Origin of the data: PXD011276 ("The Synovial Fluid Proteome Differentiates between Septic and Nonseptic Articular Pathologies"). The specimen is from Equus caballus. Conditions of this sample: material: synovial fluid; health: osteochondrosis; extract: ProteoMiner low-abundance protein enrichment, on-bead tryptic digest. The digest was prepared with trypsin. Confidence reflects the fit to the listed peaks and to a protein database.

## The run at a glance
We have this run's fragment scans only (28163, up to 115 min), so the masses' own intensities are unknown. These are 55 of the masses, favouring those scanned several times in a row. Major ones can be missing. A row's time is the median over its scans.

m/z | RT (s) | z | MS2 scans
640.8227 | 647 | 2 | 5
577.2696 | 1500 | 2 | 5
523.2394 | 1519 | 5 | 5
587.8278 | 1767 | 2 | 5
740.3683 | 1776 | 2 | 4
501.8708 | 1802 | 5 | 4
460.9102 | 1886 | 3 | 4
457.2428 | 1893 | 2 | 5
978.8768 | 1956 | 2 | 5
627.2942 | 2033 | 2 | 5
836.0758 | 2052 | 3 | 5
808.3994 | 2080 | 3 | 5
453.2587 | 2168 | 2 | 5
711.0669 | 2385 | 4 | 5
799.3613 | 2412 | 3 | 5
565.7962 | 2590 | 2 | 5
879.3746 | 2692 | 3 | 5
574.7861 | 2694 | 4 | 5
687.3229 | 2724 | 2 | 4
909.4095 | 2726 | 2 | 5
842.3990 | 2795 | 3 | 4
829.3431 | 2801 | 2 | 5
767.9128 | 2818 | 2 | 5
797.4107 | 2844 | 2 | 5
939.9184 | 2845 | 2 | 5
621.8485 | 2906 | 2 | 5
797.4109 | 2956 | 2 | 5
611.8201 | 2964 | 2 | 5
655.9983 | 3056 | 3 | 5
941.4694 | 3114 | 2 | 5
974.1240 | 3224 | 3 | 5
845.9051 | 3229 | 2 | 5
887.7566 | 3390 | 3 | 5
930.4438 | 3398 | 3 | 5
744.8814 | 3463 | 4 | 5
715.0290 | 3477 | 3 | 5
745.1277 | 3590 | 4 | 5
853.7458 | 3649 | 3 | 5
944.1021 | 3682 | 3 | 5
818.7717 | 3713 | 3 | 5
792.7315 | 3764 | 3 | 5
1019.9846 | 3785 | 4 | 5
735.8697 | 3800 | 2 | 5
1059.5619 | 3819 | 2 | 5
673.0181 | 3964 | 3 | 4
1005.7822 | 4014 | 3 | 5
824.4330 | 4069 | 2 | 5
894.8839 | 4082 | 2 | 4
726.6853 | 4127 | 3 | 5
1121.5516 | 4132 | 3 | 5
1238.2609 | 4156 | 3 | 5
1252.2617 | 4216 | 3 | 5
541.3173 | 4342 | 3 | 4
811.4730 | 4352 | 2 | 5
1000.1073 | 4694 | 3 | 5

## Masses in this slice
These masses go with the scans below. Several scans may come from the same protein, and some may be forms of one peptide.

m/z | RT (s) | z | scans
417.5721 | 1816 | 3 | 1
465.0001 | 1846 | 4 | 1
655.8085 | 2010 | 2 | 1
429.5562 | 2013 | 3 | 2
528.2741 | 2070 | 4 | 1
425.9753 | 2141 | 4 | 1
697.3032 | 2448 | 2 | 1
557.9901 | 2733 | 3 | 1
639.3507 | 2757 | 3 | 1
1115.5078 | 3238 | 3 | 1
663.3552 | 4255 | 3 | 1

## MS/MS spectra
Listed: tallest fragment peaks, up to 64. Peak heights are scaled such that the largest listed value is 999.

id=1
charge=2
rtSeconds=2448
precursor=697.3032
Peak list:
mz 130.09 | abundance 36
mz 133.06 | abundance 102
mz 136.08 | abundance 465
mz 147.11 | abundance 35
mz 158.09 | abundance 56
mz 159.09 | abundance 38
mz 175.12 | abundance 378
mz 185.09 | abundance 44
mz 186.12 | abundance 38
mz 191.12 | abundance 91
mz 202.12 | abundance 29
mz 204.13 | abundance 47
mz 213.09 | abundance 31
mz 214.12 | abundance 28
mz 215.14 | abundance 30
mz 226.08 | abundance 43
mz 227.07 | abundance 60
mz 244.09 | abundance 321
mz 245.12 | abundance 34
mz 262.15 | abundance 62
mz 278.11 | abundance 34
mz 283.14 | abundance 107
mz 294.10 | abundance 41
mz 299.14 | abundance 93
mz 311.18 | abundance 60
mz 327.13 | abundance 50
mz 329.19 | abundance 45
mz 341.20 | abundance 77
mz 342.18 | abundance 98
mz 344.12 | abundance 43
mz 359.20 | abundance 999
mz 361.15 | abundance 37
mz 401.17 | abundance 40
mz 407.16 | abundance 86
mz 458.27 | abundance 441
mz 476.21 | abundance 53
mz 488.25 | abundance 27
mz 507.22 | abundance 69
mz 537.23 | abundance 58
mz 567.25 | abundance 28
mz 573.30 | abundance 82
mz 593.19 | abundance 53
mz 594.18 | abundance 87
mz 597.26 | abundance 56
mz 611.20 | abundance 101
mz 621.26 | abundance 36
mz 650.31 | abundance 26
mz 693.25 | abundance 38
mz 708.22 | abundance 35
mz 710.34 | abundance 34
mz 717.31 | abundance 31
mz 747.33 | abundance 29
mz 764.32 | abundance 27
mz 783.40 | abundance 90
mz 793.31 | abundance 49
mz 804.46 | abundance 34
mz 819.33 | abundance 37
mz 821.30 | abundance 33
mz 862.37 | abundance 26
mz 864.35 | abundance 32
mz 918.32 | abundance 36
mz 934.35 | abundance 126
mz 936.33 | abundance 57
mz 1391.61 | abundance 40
Hits: unassigned

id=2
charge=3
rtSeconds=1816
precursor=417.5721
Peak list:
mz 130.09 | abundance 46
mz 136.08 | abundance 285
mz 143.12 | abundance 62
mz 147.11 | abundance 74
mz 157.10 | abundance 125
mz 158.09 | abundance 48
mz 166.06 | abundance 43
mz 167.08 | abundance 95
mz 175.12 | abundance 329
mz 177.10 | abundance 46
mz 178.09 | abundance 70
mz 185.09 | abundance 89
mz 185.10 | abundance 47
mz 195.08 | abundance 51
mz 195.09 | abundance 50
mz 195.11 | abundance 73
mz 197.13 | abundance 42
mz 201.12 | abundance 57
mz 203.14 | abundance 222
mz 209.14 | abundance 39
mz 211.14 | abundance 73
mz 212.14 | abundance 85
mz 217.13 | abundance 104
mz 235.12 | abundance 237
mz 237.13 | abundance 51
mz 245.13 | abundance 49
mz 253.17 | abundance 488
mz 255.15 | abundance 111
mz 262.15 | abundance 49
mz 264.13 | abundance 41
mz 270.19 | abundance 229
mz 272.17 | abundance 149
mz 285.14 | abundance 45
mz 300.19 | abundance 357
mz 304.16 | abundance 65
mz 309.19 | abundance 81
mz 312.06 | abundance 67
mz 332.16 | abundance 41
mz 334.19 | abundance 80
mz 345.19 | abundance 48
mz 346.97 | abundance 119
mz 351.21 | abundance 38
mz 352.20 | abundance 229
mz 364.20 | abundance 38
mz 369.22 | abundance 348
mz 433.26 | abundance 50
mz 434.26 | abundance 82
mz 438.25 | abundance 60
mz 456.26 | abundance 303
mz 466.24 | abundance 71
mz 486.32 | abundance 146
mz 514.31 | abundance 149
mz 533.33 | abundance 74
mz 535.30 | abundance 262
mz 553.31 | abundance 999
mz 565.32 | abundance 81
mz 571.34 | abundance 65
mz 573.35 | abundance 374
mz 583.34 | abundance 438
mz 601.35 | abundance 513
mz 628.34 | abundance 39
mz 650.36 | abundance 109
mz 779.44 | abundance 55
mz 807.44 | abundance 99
Hits:
* LRPFSPPSPPR (0.99)
Protein: SMB domain-containing protein (F6VTD3)
Fragment ions:
* 553.31 = y5
* 601.35 = b5
* 253.17 = b2-NH3
* 583.34 = b5-H2O
* 573.35 = a5
* 369.22 = y3
* 175.12 = y1
* 456.26 = y4
* 535.30 = y5-H2O
* 270.19 = b2
* 352.20 = y3-NH3
* 514.31 = b4
* 272.17 = y2
* 486.32 = a4
* 157.10 = int(SP-CO)
* 255.15 = y2-NH3
* 650.36 = y6
* 217.13 = int(PF-CO)
* 167.08 = int(SP-H2O)
* 185.09 = int(SP)
* 195.11 = int(PP)
* 438.25 = y4-H2O
* 245.13 = int(PF)
* 158.09 = y1-NH3
* 332.16 = int(PFS)
* 351.21 = y3-H2O

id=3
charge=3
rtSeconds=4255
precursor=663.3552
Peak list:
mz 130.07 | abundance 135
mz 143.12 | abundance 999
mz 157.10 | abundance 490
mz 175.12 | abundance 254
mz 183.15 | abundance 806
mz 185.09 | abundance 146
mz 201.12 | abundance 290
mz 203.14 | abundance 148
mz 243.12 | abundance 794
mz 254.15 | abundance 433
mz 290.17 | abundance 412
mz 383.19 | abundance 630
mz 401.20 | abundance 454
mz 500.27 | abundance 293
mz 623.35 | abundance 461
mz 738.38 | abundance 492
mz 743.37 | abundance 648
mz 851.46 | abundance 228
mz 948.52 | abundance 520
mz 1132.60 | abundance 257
Hits:
* (cam)-ITEVWGIPSPIDTVFTR (0.75)
Protein: SMB domain-containing protein (F6VTD3), if the peptide is right
Fragment ions:
* 143.12 = a1
* 743.37 = b6
* 383.19 = b3-H2O
* 948.52 = y8
* 738.38 = y6
* 157.10 = int(PS-CO)
* 623.35 = y5
* 401.20 = b3
* 254.15 = b2-H2O
* 500.27 = b4
* 201.12 = int(TV)
* 1132.60 = y10
* 175.12 = y1
* 851.46 = y7
* 185.09 = int(PS)

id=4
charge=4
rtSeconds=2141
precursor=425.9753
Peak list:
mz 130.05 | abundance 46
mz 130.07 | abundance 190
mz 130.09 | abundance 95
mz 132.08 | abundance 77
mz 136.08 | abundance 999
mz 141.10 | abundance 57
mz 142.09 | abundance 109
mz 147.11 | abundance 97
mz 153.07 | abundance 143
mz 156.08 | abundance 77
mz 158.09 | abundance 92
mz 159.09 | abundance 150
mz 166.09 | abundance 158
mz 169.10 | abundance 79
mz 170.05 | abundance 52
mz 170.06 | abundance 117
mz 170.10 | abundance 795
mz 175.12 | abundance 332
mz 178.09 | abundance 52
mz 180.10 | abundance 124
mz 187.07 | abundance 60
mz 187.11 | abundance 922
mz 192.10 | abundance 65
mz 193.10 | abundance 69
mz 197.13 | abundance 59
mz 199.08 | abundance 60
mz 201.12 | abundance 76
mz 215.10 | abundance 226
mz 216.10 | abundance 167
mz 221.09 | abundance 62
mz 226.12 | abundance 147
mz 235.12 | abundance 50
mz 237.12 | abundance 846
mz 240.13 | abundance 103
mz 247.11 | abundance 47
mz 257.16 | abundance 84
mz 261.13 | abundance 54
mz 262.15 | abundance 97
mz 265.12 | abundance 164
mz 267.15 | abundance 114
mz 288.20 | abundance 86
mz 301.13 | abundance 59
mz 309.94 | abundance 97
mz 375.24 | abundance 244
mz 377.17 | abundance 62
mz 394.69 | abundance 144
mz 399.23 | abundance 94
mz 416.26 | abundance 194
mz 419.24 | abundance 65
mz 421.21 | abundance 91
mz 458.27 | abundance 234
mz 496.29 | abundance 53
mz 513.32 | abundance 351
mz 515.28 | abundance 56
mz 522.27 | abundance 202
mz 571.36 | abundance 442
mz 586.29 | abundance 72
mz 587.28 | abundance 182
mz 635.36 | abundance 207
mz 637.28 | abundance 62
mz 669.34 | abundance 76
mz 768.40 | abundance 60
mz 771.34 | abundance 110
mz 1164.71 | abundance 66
Hits:
* PAIHYSVYGEAPQIR (0.99)
Protein: SMB domain-containing protein (F6VTD3)
Fragment ions:
* 136.08 = Y immonium
* 513.32 = y4
* 175.12 = y1
* 416.26 = y3
* 399.23 = y3-NH3
* 158.09 = y1-NH3
* 288.20 = y2
* 257.16 = y4^2
* 169.10 = b2
* 669.34 = b6
* 419.24 = b4
* 768.40 = b7
* 141.10 = a2
* 496.29 = y4-NH3

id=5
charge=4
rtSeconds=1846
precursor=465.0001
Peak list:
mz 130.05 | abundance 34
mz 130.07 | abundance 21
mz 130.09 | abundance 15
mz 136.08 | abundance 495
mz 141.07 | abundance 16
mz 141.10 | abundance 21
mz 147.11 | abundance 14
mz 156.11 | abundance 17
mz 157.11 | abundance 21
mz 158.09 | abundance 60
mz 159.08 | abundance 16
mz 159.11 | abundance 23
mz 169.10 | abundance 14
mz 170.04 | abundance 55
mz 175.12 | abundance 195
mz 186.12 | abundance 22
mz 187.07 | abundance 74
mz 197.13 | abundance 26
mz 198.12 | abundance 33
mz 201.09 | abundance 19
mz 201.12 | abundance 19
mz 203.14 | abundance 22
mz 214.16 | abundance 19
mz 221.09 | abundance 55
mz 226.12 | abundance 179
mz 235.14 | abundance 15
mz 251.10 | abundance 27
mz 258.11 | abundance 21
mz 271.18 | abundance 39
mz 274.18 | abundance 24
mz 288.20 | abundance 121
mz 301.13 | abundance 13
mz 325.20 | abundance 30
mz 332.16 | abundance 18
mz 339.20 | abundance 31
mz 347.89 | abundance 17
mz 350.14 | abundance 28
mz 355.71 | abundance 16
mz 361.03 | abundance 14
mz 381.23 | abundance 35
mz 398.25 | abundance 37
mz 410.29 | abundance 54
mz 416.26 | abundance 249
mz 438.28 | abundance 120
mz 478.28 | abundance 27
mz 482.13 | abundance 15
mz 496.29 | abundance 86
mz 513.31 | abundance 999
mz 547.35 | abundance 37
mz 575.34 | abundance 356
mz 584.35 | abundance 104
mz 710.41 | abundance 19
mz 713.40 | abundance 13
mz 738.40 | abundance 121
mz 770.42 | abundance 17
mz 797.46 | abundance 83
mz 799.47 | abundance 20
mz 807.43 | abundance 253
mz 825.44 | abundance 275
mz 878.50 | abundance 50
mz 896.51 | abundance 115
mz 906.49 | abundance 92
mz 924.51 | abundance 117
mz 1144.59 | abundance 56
Against scan 4, this peptide measures about 156.10 Da heavier. The peaks in common include scan 4's y1, y2, y3 and y4. Shifted by that mass: that scan's b2 to 325.20 (b3 here), b4 to 575.34 (b5 here), b6 to 825.44 (b7 here), b7 to 924.51 (b8 here).
Hits:
* RPAIHYSVYGEAPQIR (0.99)
Protein: SMB domain-containing protein (F6VTD3)
Fragment ions:
* 513.31 = y4
* 136.08 = Y immonium
* 575.34 = b5
* 825.44 = b7
* 807.43 = b7-H2O
* 416.26 = y3
* 175.12 = y1
* 226.12 = int(PQ)
* 738.40 = b6
* 288.20 = y2
* 438.28 = b4
* 924.51 = b8
* 896.51 = a8
* 584.35 = y5
* 906.49 = b8-H2O
* 496.29 = y4-NH3
* 187.07 = int(GE)
* 158.09 = y1-NH3
* 1144.59 = b10
* 221.09 = int(YG)
* 410.29 = a4
* 271.18 = y2-NH3
* 398.25 = y3-H2O
* 547.35 = a5
* 198.12 = int(PQ-CO)
* 339.20 = int(PQI)
* 325.20 = b3
* 350.14 = int(YGE)
* 251.10 = int(YS)
* 258.11 = int(GEA)
* 141.10 = int(PA-CO)
* 157.11 = y1-H2O
* 710.41 = a6
* 201.09 = int(EA)
* 770.42 = y7
* 159.08 = int(GE-CO)
* 169.10 = int(PA)
* 713.40 = y6
* 301.13 = int(HY)

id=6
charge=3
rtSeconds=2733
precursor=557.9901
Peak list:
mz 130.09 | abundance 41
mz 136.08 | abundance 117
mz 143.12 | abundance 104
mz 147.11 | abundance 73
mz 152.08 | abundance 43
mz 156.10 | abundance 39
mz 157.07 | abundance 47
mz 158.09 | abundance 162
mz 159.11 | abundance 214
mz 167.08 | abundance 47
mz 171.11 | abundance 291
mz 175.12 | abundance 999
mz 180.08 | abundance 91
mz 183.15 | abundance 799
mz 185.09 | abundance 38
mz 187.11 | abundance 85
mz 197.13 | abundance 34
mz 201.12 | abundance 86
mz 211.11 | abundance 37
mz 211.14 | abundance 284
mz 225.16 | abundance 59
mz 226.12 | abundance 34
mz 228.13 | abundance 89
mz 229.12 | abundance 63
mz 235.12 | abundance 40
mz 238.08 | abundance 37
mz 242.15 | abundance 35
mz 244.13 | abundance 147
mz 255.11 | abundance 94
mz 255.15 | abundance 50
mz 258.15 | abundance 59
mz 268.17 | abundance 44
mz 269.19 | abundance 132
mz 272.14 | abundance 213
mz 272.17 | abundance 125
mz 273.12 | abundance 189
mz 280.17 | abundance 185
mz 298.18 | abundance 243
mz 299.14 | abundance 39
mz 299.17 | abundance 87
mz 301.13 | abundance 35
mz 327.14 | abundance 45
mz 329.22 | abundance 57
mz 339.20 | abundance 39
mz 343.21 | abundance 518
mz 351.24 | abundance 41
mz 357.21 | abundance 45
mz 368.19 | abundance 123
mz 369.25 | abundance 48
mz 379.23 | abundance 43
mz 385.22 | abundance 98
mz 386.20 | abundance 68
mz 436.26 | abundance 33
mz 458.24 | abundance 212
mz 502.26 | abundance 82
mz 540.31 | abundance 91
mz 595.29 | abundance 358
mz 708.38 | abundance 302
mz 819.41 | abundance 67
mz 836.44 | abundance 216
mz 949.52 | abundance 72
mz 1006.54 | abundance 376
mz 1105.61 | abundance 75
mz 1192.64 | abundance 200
Hits:
* LGVPLSVGLQLHDAPR (0.99)
Protein: C4a anaphylatoxin (LOC100059239, A0A9L0R7H5)
Fragment ions:
* 175.12 = y1
* 183.15 = int(PL-CO)
* 343.21 = y3
* 1006.54 = y9
* 595.29 = y5
* 708.38 = y6
* 171.11 = b2
* 211.14 = int(PL)
* 298.18 = int(PLS)
* 836.44 = y7
* 159.11 = int(SV-CO)
* 458.24 = y4
* 1192.64 = y11
* 280.17 = int(PLS-H2O)
* 158.09 = y1-NH3
* 244.13 = int(SVG)
* 272.17 = y2
* 143.12 = a2
* 299.17 = int(GLQ)
* 201.12 = int(LS)
* 187.11 = int(SV)
* 1105.61 = y10
* 949.52 = y8
* 819.41 = y7-NH3
* 255.15 = y2-NH3
* 357.21 = int(LSVG)
* 242.15 = int(LQ)
* 226.12 = int(SVG-H2O)
* 197.13 = int(VP)

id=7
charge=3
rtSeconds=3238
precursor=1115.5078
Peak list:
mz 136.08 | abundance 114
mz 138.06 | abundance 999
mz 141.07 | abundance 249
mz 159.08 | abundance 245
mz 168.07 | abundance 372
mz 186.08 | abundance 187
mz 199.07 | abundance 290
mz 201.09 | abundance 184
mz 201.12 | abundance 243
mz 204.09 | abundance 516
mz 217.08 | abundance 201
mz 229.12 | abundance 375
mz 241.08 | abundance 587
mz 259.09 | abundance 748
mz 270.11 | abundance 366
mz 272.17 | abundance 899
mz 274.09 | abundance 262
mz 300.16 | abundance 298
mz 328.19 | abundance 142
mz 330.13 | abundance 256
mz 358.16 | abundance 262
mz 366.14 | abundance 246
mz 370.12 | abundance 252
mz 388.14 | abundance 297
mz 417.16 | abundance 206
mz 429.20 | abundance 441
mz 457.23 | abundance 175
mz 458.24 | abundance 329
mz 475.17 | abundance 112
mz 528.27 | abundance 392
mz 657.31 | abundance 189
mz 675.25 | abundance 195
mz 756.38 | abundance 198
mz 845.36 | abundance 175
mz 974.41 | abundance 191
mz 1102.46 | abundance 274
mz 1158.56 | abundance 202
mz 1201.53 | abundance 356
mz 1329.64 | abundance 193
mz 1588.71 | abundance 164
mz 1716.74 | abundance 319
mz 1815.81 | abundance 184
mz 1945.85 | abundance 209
Hits:
* ASEEEEVVEAEVVEVEEEKVQEEEEGEPR (0.90)
Protein: Serpin family A member 10 (SERPINA10, A0A5F5Q4D2)
Fragment ions:
* 272.17 = y2
* 429.20 = int(VEAE)
* 270.11 = b3-H2O
* 1201.53 = y10
* 458.24 = y4
* 1716.74 = y14
* 300.16 = int(VEA)
* 388.14 = int(EEE)
* 1102.46 = y9
* 358.16 = int(EEV)
* 330.13 = int(EAE)
* 370.12 = int(EEE-H2O)
* 141.07 = b2-H2O
* 159.08 = b2
* 417.16 = b4
* 675.25 = b6
* 1329.64 = y11
* 974.41 = y8
* 1815.81 = y15
* 457.23 = int(EEVV)
* 845.36 = y7
* 328.19 = int(EVV)
* 475.17 = int(SEEE)

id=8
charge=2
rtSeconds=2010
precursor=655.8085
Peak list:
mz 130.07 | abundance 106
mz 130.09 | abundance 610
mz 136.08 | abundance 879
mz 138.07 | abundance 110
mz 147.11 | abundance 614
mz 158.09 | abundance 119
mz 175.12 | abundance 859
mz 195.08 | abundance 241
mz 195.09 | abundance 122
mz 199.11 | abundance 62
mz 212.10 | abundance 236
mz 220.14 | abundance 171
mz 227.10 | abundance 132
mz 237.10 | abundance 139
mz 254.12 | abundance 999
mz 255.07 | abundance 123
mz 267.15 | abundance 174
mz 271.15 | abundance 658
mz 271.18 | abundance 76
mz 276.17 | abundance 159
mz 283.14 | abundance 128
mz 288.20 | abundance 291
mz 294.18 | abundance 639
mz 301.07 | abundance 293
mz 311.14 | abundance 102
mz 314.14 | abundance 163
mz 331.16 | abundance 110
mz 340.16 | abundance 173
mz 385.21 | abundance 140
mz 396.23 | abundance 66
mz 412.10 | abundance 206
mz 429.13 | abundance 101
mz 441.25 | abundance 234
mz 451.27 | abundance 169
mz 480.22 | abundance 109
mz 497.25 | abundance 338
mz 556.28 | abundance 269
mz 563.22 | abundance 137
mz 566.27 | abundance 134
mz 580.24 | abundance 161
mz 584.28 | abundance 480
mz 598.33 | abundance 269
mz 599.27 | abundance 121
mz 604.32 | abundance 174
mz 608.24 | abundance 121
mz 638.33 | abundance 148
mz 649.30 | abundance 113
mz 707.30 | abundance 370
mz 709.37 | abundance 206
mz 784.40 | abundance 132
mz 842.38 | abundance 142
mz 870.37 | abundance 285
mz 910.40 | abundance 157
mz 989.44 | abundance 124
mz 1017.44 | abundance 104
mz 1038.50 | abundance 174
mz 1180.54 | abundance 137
Hits:
* NRPESVYFFK plus an aluminium ion in place of three protons (+23.958 Da), site not determined (0.90)
Protein: SMB domain-containing protein (F6VTD3)
Fragment ions:
* 254.12 = b2-NH3
* 136.08 = Y immonium
* 271.15 = b2
* 294.18 = y2
* 147.11 = y1
* 130.09 = y1-NH3
* 707.30 = b6
* 870.37 = b7
* 441.25 = y3
* 604.32 = y4
* 580.24 = a5
* 276.17 = y2-H2O
* 842.38 = a7
* 283.14 = int(YF-CO)
* 989.44 = a8
* 608.24 = b5
* 1017.44 = b8
* 311.14 = int(YF)

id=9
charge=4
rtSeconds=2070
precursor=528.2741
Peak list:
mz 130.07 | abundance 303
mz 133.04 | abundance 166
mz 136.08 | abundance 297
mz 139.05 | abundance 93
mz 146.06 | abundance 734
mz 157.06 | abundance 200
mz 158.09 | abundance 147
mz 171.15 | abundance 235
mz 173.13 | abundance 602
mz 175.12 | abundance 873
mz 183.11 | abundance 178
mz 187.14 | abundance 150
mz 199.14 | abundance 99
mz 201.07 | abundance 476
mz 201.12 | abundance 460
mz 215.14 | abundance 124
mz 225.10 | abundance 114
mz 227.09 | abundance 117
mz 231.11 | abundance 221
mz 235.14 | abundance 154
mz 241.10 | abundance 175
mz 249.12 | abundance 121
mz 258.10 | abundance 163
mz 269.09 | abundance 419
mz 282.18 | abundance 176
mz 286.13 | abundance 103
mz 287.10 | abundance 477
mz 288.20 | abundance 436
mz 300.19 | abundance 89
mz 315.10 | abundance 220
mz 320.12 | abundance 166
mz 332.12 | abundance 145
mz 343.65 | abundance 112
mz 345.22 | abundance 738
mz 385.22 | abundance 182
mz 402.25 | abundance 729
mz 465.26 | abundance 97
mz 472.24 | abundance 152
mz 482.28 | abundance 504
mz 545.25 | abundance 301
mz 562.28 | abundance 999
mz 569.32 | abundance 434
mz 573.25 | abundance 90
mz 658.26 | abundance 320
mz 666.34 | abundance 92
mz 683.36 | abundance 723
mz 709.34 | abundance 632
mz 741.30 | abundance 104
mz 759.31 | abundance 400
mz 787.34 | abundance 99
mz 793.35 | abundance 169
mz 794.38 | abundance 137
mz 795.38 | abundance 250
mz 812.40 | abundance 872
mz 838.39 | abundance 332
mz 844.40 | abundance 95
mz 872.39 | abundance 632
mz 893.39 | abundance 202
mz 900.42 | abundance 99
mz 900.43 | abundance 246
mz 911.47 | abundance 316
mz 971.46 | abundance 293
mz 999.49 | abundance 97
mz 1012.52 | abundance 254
Hits:
* M(ox)RPSTD(-h2o)TLVVTVENSHGLR (0.30)
* M(ox)RPS(-h2o)TDTLVVTVENSHGLR (0.25)
* M(ox)RPST(-h2o)DTLVVTVENSHGLR (0.20)
* M(ox)RPSTDT(-h2o)LVVTVENSHGLR (0.05)
The peaks do not settle the modification site.
Protein: C4a anaphylatoxin (LOC100059239, A0A9L0R7H5)
Fragment ions for the first candidate:
* 175.12 = y1
* 812.40 = y7
* 345.22 = y3
* 683.36 = y6
* 482.28 = y4
* 288.20 = y2
* 569.32 = y5
* 911.47 = y8
* 1012.52 = y9
* 795.38 = y7-NH3
* 900.43 = b8
* 282.18 = int(VVT-H2O)
* 158.09 = y1-NH3
* 794.38 = y7-H2O
* 343.65 = b6^2
* 286.13 = b2-H2O
* 787.34 = b7
* 465.26 = y4-NH3
* 999.49 = b9
* 666.34 = y6-NH3
* 300.19 = int(VVT)

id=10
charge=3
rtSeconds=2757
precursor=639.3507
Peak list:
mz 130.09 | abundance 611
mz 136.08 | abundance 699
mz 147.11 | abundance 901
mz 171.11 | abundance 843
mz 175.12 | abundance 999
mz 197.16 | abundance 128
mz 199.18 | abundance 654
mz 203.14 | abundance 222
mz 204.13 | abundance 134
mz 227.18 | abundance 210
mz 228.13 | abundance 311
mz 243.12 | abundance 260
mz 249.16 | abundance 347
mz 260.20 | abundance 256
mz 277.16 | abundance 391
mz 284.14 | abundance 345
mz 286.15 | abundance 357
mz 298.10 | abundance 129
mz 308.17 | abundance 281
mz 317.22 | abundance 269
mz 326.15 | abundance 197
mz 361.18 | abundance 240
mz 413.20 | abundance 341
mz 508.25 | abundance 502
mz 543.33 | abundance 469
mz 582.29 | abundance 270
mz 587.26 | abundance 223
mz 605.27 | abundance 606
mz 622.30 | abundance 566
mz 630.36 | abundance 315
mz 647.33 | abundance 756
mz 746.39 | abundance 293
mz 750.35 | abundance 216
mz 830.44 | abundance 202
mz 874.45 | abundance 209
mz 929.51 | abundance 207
Hits:
* (cam)-LHGGPQVQLVAESPWLK (0.85)
Protein: C4a anaphylatoxin (LOC100059239, A0A9L0R7H5)
Fragment ions:
* 147.11 = y1
* 171.11 = b1
* 647.33 = b6
* 130.09 = y1-NH3
* 543.33 = y4
* 630.36 = y5
* 746.39 = b7
* 308.17 = b2
* 260.20 = y2
* 874.45 = b8
* 929.51 = y8
* 830.44 = y7

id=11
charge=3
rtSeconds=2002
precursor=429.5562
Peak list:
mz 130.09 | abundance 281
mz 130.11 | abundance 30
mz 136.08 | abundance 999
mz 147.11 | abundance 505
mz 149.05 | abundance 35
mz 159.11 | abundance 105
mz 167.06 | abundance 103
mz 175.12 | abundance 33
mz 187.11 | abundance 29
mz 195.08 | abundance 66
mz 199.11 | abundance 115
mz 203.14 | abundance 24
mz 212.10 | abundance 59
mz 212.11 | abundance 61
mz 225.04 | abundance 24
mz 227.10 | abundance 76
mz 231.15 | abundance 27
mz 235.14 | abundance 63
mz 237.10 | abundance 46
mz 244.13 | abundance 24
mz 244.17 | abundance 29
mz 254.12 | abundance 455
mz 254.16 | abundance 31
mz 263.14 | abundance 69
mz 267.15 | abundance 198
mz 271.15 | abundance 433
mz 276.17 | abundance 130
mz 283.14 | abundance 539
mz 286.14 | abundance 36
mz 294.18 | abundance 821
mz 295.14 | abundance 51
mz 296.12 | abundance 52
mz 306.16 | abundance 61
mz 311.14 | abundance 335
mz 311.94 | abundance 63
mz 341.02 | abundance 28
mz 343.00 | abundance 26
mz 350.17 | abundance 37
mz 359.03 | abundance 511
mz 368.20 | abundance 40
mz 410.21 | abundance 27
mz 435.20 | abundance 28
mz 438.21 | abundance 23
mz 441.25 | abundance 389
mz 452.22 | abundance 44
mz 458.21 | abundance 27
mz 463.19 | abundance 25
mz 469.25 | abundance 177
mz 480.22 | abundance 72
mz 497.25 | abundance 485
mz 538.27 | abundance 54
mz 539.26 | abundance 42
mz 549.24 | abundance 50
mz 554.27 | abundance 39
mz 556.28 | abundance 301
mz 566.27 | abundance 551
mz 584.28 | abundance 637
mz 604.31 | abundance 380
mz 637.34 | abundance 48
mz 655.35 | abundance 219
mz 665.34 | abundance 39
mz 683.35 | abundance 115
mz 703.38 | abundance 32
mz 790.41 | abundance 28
Relative to scan 8, the neutral mass is about 23.96 Da lighter. Shared peaks include scan 8's b2, y1, y2, y3 and y4. Moved by the same mass: scan 8's b5 to 584.28, b6 to 683.35.
Hits:
* NRPESVYFFK (0.99)
Protein: SMB domain-containing protein (F6VTD3)
Fragment ions:
* 136.08 = Y immonium
* 294.18 = y2
* 584.28 = b5
* 566.27 = b5-H2O
* 283.14 = int(YF-CO)
* 147.11 = y1
* 497.25 = b4
* 254.12 = b2-NH3
* 271.15 = b2
* 441.25 = y3
* 604.31 = y4
* 311.14 = int(YF)
* 556.28 = a5
* 130.09 = y1-NH3
* 655.35 = a6
* 267.15 = int(FF-CO)
* 469.25 = a4
* 276.17 = y2-H2O
* 199.11 = int(PE-CO)
* 683.35 = b6
* 159.11 = int(SV-CO)
* 227.10 = int(PE)
* 480.22 = b4-NH3
* 263.14 = int(VY)
* 235.14 = int(VY-CO)
* 295.14 = int(FF)
* 368.20 = b3
* 665.34 = b6-H2O
* 350.17 = int(SVY)
* 703.38 = y5
* 254.16 = int(RP)
* 187.11 = int(SV)
* 790.41 = y6
* 458.21 = int(YFF)
* 410.21 = int(VYF)

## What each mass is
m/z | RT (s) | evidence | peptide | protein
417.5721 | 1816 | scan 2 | LRPFSPPSPPR | SMB domain-containing protein (F6VTD3)
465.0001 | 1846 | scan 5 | RPAIHYSVYGEAPQIR | SMB domain-containing protein (F6VTD3)
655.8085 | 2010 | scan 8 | NRPESVYFFK and an aluminium ion in place of three protons (+23.958 Da), position not fixed by the fragments | SMB domain-containing protein (F6VTD3)
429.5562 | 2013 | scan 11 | NRPESVYFFK | SMB domain-containing protein (F6VTD3)
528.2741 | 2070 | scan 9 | M(ox)RPSTD(-h2o)TLVVTVENSHGLR (site uncertain) | C4a anaphylatoxin (A0A9L0R7H5)
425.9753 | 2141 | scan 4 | PAIHYSVYGEAPQIR | SMB domain-containing protein (F6VTD3)
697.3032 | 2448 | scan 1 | unassigned | -
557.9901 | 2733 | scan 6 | LGVPLSVGLQLHDAPR | C4a anaphylatoxin (A0A9L0R7H5)
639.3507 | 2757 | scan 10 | (cam)-LHGGPQVQLVAESPWLK | C4a anaphylatoxin (A0A9L0R7H5)
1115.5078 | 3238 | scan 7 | ASEEEEVVEAEVVEVEEEKVQEEEEGEPR | SERPINA10
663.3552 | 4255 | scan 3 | (cam)-ITEVWGIPSPIDTVFTR (uncertain) | SMB domain-containing protein (F6VTD3), if the peptide is right

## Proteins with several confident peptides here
- Scans 2, 4, 5, 8 and 11: 4 peptides of SMB domain-containing protein (F6VTD3). These scans cover residues 139-149, 220-229 and 251-266 of its 374 residues. Scan 3 may belong here too.
- Scans 6, 9 and 10: 3 peptides of C4a anaphylatoxin (LOC100059239, A0A9L0R7H5). These scans cover residues 33-48, 102-118 and 167-185 of its 1744 residues.